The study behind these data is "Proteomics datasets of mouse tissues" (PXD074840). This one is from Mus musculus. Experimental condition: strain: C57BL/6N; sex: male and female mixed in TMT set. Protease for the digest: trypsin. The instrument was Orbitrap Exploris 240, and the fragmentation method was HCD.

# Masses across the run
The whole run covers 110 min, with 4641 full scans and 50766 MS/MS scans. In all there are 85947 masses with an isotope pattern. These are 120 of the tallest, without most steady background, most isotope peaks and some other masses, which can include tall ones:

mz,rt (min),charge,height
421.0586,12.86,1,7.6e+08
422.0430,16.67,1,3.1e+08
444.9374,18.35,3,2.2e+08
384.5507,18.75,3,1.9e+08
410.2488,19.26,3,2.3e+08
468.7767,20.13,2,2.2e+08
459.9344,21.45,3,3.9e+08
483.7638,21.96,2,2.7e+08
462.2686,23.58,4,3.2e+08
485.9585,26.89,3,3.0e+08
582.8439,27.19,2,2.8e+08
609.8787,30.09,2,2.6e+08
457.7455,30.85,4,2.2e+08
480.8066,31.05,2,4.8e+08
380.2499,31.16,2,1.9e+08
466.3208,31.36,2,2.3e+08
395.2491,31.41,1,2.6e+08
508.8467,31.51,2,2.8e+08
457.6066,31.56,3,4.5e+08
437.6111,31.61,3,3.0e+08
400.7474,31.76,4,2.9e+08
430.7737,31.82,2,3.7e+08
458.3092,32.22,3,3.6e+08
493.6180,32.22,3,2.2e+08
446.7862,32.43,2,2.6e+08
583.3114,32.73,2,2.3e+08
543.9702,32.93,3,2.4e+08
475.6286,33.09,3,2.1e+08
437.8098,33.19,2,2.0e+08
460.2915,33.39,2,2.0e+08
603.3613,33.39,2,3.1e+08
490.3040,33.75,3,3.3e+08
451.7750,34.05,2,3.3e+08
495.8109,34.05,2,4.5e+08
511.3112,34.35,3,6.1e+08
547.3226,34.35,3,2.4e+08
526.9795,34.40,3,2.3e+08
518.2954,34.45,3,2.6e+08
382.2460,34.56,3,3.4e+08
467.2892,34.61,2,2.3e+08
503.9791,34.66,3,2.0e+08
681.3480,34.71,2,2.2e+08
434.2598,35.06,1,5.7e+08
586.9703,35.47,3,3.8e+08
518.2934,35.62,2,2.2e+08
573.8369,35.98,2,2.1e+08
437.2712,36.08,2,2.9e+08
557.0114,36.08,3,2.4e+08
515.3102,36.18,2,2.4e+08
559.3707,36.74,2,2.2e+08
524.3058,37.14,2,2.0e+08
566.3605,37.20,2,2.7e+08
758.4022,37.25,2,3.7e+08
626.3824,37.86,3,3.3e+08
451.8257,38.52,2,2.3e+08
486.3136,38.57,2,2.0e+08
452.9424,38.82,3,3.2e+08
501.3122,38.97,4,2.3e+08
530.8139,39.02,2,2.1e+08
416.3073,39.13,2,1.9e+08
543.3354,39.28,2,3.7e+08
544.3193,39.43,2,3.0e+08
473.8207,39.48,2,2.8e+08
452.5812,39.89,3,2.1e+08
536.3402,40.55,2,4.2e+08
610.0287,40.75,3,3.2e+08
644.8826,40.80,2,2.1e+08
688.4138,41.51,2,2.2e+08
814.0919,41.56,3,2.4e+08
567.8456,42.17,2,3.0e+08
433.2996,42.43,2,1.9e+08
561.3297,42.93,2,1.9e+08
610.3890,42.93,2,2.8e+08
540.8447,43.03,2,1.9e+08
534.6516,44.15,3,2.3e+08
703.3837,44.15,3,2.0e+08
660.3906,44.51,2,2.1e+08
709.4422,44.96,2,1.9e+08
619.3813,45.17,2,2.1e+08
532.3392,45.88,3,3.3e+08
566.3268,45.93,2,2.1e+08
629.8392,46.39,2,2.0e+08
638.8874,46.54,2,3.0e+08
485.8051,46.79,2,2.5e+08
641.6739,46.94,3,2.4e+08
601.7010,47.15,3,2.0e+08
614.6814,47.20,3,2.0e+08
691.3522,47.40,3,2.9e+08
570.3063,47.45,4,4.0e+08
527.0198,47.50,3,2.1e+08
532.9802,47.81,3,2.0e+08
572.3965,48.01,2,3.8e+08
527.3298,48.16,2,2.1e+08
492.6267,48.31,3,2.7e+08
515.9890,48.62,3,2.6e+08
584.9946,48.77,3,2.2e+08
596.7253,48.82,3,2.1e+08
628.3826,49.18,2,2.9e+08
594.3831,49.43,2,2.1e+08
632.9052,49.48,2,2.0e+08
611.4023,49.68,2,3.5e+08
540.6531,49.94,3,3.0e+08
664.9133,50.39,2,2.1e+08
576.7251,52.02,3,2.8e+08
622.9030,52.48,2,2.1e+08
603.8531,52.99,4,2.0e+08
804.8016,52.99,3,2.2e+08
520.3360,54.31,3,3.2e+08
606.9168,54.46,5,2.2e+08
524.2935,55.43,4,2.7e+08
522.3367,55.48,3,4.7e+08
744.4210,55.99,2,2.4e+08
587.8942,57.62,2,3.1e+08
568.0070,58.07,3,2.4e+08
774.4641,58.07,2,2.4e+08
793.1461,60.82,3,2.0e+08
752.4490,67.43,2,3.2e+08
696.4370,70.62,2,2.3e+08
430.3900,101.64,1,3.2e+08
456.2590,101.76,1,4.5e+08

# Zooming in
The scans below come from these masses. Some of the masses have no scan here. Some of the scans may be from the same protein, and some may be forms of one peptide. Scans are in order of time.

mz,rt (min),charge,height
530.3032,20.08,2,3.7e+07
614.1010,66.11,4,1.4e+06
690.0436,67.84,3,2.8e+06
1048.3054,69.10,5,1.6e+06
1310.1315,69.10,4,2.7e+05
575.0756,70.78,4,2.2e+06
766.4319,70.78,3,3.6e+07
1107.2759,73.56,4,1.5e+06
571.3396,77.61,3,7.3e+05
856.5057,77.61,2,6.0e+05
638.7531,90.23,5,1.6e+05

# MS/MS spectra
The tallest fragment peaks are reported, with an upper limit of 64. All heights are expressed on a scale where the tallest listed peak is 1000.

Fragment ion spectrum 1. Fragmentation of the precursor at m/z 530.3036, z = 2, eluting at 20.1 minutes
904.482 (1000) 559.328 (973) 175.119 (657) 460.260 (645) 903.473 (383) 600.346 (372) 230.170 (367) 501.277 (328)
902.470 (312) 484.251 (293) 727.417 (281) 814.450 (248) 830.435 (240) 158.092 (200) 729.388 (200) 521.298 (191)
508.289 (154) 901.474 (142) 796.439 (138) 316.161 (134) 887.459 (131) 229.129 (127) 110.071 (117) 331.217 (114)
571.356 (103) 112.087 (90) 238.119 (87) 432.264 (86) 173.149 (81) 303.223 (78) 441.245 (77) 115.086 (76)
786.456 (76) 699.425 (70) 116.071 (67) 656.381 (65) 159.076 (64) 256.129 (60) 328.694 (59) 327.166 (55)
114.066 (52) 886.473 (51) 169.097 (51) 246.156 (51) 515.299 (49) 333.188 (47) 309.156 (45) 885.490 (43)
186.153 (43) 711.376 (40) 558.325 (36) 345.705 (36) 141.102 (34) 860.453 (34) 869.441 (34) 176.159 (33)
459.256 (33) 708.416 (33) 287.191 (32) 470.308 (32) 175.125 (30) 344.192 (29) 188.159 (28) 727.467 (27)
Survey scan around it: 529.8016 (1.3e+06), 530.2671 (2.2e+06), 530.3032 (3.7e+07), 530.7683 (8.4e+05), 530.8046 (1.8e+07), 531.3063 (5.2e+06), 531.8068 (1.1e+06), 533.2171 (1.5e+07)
Leading candidate: [TMT6plex]-TEVPASAR (99%)
Protein: Meprin A subunit alpha (Mep1a, P28825)
Ions assigned: y1 (175.12), y2 (246.16), y3 (333.19), y5 (501.28), y6 (600.35), y7 (729.39), b1 (331.22), b2 (460.26), b3 (559.33), b4 (656.38), b5 (727.42), b6 (814.45), b7 (885.49), y1-NH3 (158.09), y2-NH3 (229.13), y3-NH3 (316.16), y5-NH3 (484.25), y7-H2O (711.38), b6-H2O (796.44), a1 (303.22), a2 (432.26), a5 (699.43), a6 (786.46), prec-H2O²⁺ (521.30), int PA-CO (141.10), int AS (159.08), int PA (169.10), int PAS-H2O (238.12), int PAS (256.13), int PASA (327.17), immonium R-NH3 (112.09), cleaved tag (230.17)

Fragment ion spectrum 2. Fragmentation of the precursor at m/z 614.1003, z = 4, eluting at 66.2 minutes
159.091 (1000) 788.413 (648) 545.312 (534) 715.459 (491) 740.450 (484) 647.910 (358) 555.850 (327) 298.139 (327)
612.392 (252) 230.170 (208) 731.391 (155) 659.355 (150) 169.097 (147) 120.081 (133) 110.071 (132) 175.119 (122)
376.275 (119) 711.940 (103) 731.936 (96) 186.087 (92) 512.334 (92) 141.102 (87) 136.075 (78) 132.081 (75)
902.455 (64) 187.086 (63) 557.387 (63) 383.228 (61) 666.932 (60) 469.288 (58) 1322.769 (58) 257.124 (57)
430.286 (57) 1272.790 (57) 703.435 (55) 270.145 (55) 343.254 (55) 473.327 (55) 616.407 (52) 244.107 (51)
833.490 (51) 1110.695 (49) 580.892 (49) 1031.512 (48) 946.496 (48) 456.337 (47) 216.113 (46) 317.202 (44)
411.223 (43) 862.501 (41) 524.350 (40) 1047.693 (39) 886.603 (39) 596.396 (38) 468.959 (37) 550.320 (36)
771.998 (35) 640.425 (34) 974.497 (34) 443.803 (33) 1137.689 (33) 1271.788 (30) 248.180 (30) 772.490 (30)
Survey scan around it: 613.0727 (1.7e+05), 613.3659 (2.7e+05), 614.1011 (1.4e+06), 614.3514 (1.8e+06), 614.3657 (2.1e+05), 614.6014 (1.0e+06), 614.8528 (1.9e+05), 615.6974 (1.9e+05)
Leading candidate: [TMT6plex]-SLDWGWGQAISHQLLK[TMT6plex]R (99%)
Protein: Meprin A subunit alpha (Mep1a, P28825)
Ions assigned: y1 (175.12), y5 (886.60), y5²⁺ (443.80), y6²⁺ (512.33), y7 (1110.70), y7²⁺ (555.85), y8²⁺ (612.39), y9²⁺ (647.91), y10²⁺ (711.94), y11²⁺ (740.45), y12²⁺ (833.49), b1 (317.20), b2 (430.29), b3 (545.31), b4 (731.39), b5 (788.41), b6 (974.50), b7 (1031.51), y11-NH3²⁺ (731.94), a6 (946.50), int GQ (186.09), int WG-CO (216.11), int WG (244.11), int GQA (257.12), immonium H (110.07), immonium W (159.09), cleaved tag (230.17)

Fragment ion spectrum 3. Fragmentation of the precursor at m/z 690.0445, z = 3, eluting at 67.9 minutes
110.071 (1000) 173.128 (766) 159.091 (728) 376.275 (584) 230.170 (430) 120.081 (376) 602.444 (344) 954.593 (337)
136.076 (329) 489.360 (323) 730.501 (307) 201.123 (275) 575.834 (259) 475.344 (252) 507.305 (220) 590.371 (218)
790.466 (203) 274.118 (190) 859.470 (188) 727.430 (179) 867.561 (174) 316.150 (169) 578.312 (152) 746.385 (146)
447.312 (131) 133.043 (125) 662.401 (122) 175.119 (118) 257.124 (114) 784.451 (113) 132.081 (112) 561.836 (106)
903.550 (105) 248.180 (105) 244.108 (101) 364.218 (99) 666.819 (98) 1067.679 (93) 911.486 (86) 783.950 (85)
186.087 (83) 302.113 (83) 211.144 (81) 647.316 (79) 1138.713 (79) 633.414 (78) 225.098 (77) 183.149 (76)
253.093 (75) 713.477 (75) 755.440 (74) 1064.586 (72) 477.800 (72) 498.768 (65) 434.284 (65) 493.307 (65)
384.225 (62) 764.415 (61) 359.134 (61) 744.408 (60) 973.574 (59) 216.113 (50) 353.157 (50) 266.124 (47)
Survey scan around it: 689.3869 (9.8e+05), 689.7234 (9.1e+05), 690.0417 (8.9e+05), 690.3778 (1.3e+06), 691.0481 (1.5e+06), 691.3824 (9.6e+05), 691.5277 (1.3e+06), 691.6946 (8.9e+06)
Leading candidate: SLDWGWGQAISHQLLK[TMT6plex] (99%)
Protein: Meprin A subunit alpha (Mep1a, P28825)
Ions assigned: y1 (376.28), y2 (489.36), y3 (602.44), y4 (730.50), y5 (867.56), y5²⁺ (434.28), y6 (954.59), y6²⁺ (477.80), y7 (1067.68), y8 (1138.71), y10²⁺ (662.40), y11²⁺ (755.44), y12²⁺ (783.95), b2 (201.12), b3 (316.15), y4-NH3 (713.48), a2 (173.13), int GQ (186.09), int WG-CO (216.11), int SH (225.10), int WG (244.11), int GQA (257.12), int HQ (266.12), int DW-CO (274.12), int DW (302.11), int SHQ (353.16), int DWG (359.13), immonium H (110.07), immonium W (159.09), cleaved tag (230.17), y12²⁺ iso1 (784.45)

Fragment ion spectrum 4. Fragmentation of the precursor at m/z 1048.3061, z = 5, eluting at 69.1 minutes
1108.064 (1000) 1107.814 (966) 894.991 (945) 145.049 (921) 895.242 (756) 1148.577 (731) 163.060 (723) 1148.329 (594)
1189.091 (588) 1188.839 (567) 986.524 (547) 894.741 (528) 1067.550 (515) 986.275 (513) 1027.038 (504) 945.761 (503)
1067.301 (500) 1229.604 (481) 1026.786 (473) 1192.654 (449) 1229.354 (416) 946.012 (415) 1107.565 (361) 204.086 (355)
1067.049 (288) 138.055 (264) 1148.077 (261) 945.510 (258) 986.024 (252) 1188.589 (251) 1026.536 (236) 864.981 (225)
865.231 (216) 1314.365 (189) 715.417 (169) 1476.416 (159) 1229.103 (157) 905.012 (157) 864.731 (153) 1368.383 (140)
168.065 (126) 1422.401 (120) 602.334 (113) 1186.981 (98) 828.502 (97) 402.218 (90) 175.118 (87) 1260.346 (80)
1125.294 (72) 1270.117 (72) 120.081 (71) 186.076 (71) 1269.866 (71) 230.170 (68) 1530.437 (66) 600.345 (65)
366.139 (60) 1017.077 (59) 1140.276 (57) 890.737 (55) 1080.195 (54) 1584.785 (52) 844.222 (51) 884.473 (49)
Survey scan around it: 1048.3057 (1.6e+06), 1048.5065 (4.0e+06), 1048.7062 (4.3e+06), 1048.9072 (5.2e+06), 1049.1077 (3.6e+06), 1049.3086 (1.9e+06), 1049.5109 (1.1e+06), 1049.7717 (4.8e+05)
Leading candidate: [TMT6plex]-GDSLIIFVDFK[TMT6plex]DLTHLN[Glycan:HexNAc2Hex9]RTEVPASAR (90%)
Protein: Meprin A subunit alpha (Mep1a, P28825)
Ions assigned: y1 (175.12), y6 (600.35), b2 (402.22), b4 (602.33), b5 (715.42), b6 (828.50), b12²⁺ (905.01), ox HexNAc fragment (138.06), ox HexNAc-2H2O (168.07), ox HexNAc-H2O (186.08), ox HexNAc (204.09), ox HexHexNAc (366.14), Y1⁴⁺ (894.74), Y2⁴⁺ (945.51), Y3⁴⁺ (986.02), Y4⁴⁺ (1026.54), Y5⁴⁺ (1067.05), Y1³⁺ (1192.65), Y2³⁺ (1260.35), Y3³⁺ (1314.37), Y4³⁺ (1368.38), Y5³⁺ (1422.40), immonium F (120.08), cleaved tag (230.17), Y1⁴⁺ iso1 (894.99), Y1⁴⁺ iso2 (895.24), Y2⁴⁺ iso1 (945.76), Y2⁴⁺ iso2 (946.01), Y3⁴⁺ iso1 (986.28), Y3⁴⁺ iso2 (986.52), Y4⁴⁺ iso1 (1026.79), Y4⁴⁺ iso2 (1027.04), Y5⁴⁺ iso1 (1067.30), Y5⁴⁺ iso2 (1067.55)

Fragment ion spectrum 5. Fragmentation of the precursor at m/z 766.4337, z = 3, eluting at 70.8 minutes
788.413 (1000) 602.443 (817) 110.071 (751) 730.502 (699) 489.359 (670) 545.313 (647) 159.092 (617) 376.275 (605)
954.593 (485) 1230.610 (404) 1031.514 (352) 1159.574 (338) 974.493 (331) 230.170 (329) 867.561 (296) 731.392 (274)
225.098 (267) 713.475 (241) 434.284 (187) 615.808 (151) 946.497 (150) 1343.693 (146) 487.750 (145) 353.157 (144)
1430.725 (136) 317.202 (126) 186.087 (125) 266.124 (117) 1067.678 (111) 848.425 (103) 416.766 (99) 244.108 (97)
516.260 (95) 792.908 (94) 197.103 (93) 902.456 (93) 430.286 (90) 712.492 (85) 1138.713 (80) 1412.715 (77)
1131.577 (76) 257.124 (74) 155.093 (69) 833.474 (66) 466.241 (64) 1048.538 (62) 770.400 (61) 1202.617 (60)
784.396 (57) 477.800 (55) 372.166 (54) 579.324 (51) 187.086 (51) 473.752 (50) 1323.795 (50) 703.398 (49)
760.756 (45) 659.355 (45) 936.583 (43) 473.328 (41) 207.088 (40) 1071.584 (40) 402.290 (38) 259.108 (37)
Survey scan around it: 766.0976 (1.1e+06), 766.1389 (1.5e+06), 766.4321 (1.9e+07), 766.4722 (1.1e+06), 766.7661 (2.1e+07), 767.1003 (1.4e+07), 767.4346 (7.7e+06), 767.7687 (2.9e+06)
Relative to scan 3, the neutral mass is about 229.17 Da heavier. The peaks in common include that scan's y3, y4, y5, y5²⁺, y6, y6²⁺, y7 and y8. Shifted by that mass: that scan's b2 to 430.29, b3 to 545.31.
Leading candidate: [TMT6plex]-SLDWGWGQAISHQLLK[TMT6plex] (99%)
Protein: Meprin A subunit alpha (Mep1a, P28825)
Ions assigned: y1 (376.28), y2 (489.36), y3 (602.44), y4 (730.50), y5 (867.56), y5²⁺ (434.28), y6 (954.59), y6²⁺ (477.80), y7 (1067.68), y8 (1138.71), y10 (1323.80), b1 (317.20), b2 (430.29), b3 (545.31), b4 (731.39), b5 (788.41), b6 (974.49), b7 (1031.51), b8 (1159.57), b9 (1230.61), b10 (1343.69), b11 (1430.73), b12²⁺ (784.40), b13²⁺ (848.43), y4-H2O (712.49), y4-NH3 (713.48), y6-H2O (936.58), b5-H2O (770.40), b11-H2O (1412.72), a2 (402.29), a4 (703.40), a6 (946.50), a8 (1131.58), a9 (1202.62), prec-NH3³⁺ (760.76), int GQ (186.09), int SH-CO (197.10), int SH-H2O (207.09), int SH (225.10), int WG (244.11), int GQA (257.12), int HQ (266.12), int SHQ (353.16), int WGQ (372.17), int ISHQ (466.24), immonium H (110.07), immonium W (159.09), cleaved tag (230.17)

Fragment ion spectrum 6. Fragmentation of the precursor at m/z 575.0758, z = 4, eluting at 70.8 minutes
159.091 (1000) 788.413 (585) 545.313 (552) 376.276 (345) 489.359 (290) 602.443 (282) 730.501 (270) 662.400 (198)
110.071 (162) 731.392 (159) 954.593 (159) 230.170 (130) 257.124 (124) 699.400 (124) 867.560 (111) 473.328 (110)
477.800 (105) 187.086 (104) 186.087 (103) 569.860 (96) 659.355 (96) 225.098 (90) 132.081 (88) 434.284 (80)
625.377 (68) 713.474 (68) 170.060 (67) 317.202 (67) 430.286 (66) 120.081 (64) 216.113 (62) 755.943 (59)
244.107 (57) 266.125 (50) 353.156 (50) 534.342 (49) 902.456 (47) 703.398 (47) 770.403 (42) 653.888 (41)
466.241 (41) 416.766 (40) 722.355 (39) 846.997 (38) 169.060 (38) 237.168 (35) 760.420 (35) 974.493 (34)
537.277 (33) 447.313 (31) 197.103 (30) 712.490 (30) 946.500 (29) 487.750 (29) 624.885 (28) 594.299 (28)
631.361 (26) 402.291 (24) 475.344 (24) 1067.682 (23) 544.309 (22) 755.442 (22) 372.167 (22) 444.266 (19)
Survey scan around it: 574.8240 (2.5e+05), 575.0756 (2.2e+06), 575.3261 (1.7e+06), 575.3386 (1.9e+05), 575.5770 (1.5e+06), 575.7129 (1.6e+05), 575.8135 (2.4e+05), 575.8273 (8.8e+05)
The same neutral mass as scan 5, at another charge and at about the same time. The peaks in common include that scan's y2, y3, y4, y5, y5²⁺, y6, y6²⁺ and y7.
Leading candidate: [TMT6plex]-SLDWGWGQAISHQLLK[TMT6plex] (99%)
Protein: Meprin A subunit alpha (Mep1a, P28825)
Ions assigned: y1 (376.28), y2 (489.36), y3 (602.44), y4 (730.50), y5 (867.56), y5²⁺ (434.28), y6 (954.59), y6²⁺ (477.80), y7 (1067.68), y7²⁺ (534.34), y8²⁺ (569.86), y10²⁺ (662.40), y11²⁺ (755.44), b1 (317.20), b2 (430.29), b3 (545.31), b4 (731.39), b5 (788.41), b6 (974.49), y4-H2O (712.49), y4-NH3 (713.47), y9-H2O²⁺ (624.89), y9-NH3²⁺ (625.38), y10-NH3²⁺ (653.89), b5-H2O (770.40), a2 (402.29), a4 (703.40), a5 (760.42), a6 (946.50), int GQ (186.09), int SH-CO (197.10), int WG-CO (216.11), int SH (225.10), int WG (244.11), int GQA (257.12), int HQ (266.13), int SHQ (353.16), int WGQ (372.17), int ISHQ (466.24), immonium H (110.07), immonium W (159.09), cleaved tag (230.17)

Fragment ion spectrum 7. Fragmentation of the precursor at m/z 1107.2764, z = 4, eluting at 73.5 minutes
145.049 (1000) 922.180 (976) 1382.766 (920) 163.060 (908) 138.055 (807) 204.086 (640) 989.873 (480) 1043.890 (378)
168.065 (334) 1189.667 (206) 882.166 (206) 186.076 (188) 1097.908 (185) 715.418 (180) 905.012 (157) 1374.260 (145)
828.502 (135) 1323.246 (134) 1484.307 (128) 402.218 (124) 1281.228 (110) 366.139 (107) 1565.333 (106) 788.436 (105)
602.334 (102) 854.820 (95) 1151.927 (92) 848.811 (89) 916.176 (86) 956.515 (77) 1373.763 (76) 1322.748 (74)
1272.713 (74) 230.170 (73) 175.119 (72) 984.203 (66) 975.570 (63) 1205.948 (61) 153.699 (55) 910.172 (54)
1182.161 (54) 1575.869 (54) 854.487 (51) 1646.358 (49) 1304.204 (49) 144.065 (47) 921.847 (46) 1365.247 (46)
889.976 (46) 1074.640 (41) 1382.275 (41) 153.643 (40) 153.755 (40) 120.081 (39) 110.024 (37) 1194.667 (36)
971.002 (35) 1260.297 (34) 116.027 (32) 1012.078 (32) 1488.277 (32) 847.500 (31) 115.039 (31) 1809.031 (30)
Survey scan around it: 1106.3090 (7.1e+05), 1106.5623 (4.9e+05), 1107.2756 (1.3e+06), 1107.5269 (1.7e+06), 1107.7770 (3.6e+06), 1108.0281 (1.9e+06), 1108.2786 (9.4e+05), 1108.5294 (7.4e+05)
Leading candidate: [TMT6plex]-GDSLIIFVDFK[TMT6plex]DLTHLN[Glycan:HexNAc2Hex9]R (90%)
Protein: Meprin A subunit alpha (Mep1a, P28825)
Ions assigned: y1 (175.12), b2 (402.22), b4 (602.33), b5 (715.42), b6 (828.50), b7 (975.57), b8 (1074.64), b9 (1189.67), b11²⁺ (847.50), b12 (1809.03), b12²⁺ (905.01), b14²⁺ (1012.08), ox HexNAc fragment (138.06), ox HexNAc fragment (144.07), ox HexNAc-2H2O (168.07), ox HexNAc-H2O (186.08), ox HexNAc (204.09), ox HexHexNAc (366.14), Y0³⁺ (854.49), Y1³⁺ (922.18), Y2³⁺ (989.87), Y3³⁺ (1043.89), Y4³⁺ (1097.91), Y5³⁺ (1151.93), Y0²⁺ (1281.23), Y1²⁺ (1382.77), Y2²⁺ (1484.31), Y3²⁺ (1565.33), Y4²⁺ (1646.36), immonium F (120.08), cleaved tag (230.17), Y0³⁺ iso1 (854.82)

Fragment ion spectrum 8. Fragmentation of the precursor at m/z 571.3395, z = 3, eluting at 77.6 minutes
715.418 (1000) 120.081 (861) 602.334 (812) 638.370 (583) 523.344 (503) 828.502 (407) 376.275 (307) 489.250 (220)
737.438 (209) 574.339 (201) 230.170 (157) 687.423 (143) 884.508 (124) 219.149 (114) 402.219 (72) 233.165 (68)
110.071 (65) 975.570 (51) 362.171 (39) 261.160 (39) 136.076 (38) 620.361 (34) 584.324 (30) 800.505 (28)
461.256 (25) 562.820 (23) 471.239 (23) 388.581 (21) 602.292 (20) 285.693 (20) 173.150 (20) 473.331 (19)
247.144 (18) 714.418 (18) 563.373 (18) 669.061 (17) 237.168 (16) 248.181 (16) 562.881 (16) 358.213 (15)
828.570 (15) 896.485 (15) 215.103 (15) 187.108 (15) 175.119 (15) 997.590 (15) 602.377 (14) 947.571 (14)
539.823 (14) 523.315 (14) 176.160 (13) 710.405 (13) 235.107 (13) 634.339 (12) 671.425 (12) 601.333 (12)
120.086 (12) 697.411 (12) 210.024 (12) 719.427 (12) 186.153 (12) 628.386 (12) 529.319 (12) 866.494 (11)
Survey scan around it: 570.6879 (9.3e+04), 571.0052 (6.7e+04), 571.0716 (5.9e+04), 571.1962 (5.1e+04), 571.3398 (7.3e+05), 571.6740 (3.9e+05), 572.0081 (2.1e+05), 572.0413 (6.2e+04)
Leading candidate: [TMT6plex]-GDSLIIFVDFK[TMT6plex] (99%)
Protein: Meprin A subunit alpha (Mep1a, P28825)
Ions assigned: y1 (376.28), y2 (523.34), y3 (638.37), y4 (737.44), y5 (884.51), y6 (997.59), b2 (402.22), b3 (489.25), b4 (602.33), b5 (715.42), b6 (828.50), b7 (975.57), y3-H2O (620.36), y4-H2O (719.43), y5-H2O (866.49), b3-H2O (471.24), b4-H2O (584.32), b5-H2O (697.41), a3 (461.26), a4 (574.34), a5 (687.42), a6 (800.51), a7 (947.57), int VD-CO (187.11), int VD (215.10), int FV-CO (219.15), int IF-CO (233.17), int FV (247.14), int IF (261.16), int FVD (362.17), immonium F (120.08), cleaved tag (230.17)

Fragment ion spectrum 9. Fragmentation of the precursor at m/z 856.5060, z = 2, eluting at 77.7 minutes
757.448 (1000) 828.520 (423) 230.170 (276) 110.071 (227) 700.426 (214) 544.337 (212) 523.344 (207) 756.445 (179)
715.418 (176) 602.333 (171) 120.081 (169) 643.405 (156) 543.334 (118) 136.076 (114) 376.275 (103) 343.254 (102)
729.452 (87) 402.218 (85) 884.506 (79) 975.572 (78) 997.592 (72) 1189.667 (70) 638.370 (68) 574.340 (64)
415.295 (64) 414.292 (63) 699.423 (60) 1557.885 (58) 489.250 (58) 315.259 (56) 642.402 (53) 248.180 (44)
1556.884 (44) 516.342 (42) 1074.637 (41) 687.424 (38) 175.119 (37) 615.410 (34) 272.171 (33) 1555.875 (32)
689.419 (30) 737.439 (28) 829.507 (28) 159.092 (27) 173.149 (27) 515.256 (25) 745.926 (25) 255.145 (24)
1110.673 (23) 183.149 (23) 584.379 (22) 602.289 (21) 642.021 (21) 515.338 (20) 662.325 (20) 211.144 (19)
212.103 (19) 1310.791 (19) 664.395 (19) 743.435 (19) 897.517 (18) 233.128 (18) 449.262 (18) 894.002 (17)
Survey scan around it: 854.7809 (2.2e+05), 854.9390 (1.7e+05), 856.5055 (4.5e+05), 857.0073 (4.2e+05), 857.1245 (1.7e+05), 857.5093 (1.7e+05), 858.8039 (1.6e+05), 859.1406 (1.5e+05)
Same neutral mass as scan 8, at another charge and at about the same time. Shared peaks include scan 8's b5, b7, y1, y2, y3, y4, y5 and y6.
Leading candidate: [TMT6plex]-GDSLIIFVDFK[TMT6plex] (99%)
Protein: Meprin A subunit alpha (Mep1a, P28825)
Ions assigned: y1 (376.28), y2 (523.34), y3 (638.37), y4 (737.44), y5 (884.51), y6 (997.59), y7 (1110.67), y9 (1310.79), b2 (402.22), b3 (489.25), b4 (602.33), b5 (715.42), b7 (975.57), b8 (1074.64), b9 (1189.67), a4 (574.34), a5 (687.42), immonium F (120.08), cleaved tag (230.17)

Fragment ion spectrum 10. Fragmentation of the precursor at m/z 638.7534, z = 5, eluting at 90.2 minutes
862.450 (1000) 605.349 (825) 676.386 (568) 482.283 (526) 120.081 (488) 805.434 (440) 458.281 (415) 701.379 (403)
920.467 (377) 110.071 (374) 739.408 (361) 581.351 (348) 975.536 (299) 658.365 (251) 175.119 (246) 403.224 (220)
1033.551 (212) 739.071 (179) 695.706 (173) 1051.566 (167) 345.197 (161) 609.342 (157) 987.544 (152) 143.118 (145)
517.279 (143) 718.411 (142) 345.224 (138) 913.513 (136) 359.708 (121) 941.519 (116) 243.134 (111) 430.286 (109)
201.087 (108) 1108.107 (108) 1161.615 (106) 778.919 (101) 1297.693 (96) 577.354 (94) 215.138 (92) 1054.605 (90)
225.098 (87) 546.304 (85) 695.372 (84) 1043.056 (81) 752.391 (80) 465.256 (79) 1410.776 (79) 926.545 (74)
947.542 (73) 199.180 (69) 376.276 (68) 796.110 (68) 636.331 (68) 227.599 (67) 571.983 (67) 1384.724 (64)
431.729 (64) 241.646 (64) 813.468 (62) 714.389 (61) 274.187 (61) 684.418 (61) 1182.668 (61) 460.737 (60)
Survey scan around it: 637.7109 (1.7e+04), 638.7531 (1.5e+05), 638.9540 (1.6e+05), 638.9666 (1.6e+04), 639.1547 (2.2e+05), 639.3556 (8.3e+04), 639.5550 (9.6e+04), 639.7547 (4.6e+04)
Leading candidate: [TMT6plex]-DLFAEGLLEFLRPAVQQLDSHVHAVR (99%)
Protein: SNARE-associated protein Snapin (Snapin, Q9Z266)
Ions assigned: y1 (175.12), y2 (274.19), y3 (345.22), y4 (482.28), y4²⁺ (241.65), y5 (581.35), y6 (718.41), y6²⁺ (359.71), y7²⁺ (403.22), y8 (920.47), y8²⁺ (460.74), y9 (1033.55), y9²⁺ (517.28), y10 (1161.62), y14²⁺ (778.92), y16²⁺ (913.51), y16³⁺ (609.34), y17³⁺ (658.37), y18²⁺ (1051.57), y18³⁺ (701.38), y19²⁺ (1108.11), y19³⁺ (739.07), b1 (345.20), b2 (458.28), b3 (605.35), b4 (676.39), b5 (805.43), b6 (862.45), b7 (975.54), y4-NH3 (465.26), y11-H2O²⁺ (636.33), y18-NH3²⁺ (1043.06), a2 (430.29), a3 (577.35), a7 (947.54), int AE (201.09), int LE-CO (215.14), int SH (225.10), int LE (243.13), int EFLR (546.30), immonium H (110.07), immonium F (120.08), y19³⁺ iso1 (739.41)

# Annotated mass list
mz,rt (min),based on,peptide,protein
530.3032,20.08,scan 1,[TMT6plex]-TEVPASAR,Mep1a
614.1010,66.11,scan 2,[TMT6plex]-SLDWGWGQAISHQLLK[TMT6plex]R,Mep1a
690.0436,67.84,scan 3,SLDWGWGQAISHQLLK[TMT6plex],Mep1a
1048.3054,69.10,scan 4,[TMT6plex]-GDSLIIFVDFK[TMT6plex]DLTHLN[Glycan:HexNAc2Hex9]RTEVPASAR,Mep1a
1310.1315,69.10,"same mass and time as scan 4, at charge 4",[TMT6plex]-GDSLIIFVDFK[TMT6plex]DLTHLN[Glycan:HexNAc2Hex9]RTEVPASAR,Mep1a
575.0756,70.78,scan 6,[TMT6plex]-SLDWGWGQAISHQLLK[TMT6plex],Mep1a
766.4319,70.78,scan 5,[TMT6plex]-SLDWGWGQAISHQLLK[TMT6plex],Mep1a
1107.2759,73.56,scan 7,[TMT6plex]-GDSLIIFVDFK[TMT6plex]DLTHLN[Glycan:HexNAc2Hex9]R,Mep1a
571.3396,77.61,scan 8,[TMT6plex]-GDSLIIFVDFK[TMT6plex],Mep1a
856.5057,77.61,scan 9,[TMT6plex]-GDSLIIFVDFK[TMT6plex],Mep1a
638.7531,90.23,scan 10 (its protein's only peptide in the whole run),[TMT6plex]-DLFAEGLLEFLRPAVQQLDSHVHAVR,Snapin (rests on one peptide)

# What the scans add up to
- Scans 1, 2, 3, 4, 5, 6, 7, 8 and 9: 6 peptides of Meprin A subunit alpha (Mep1a, P28825). These scans cover residues 563-579 and 585-610 of its 747 residues.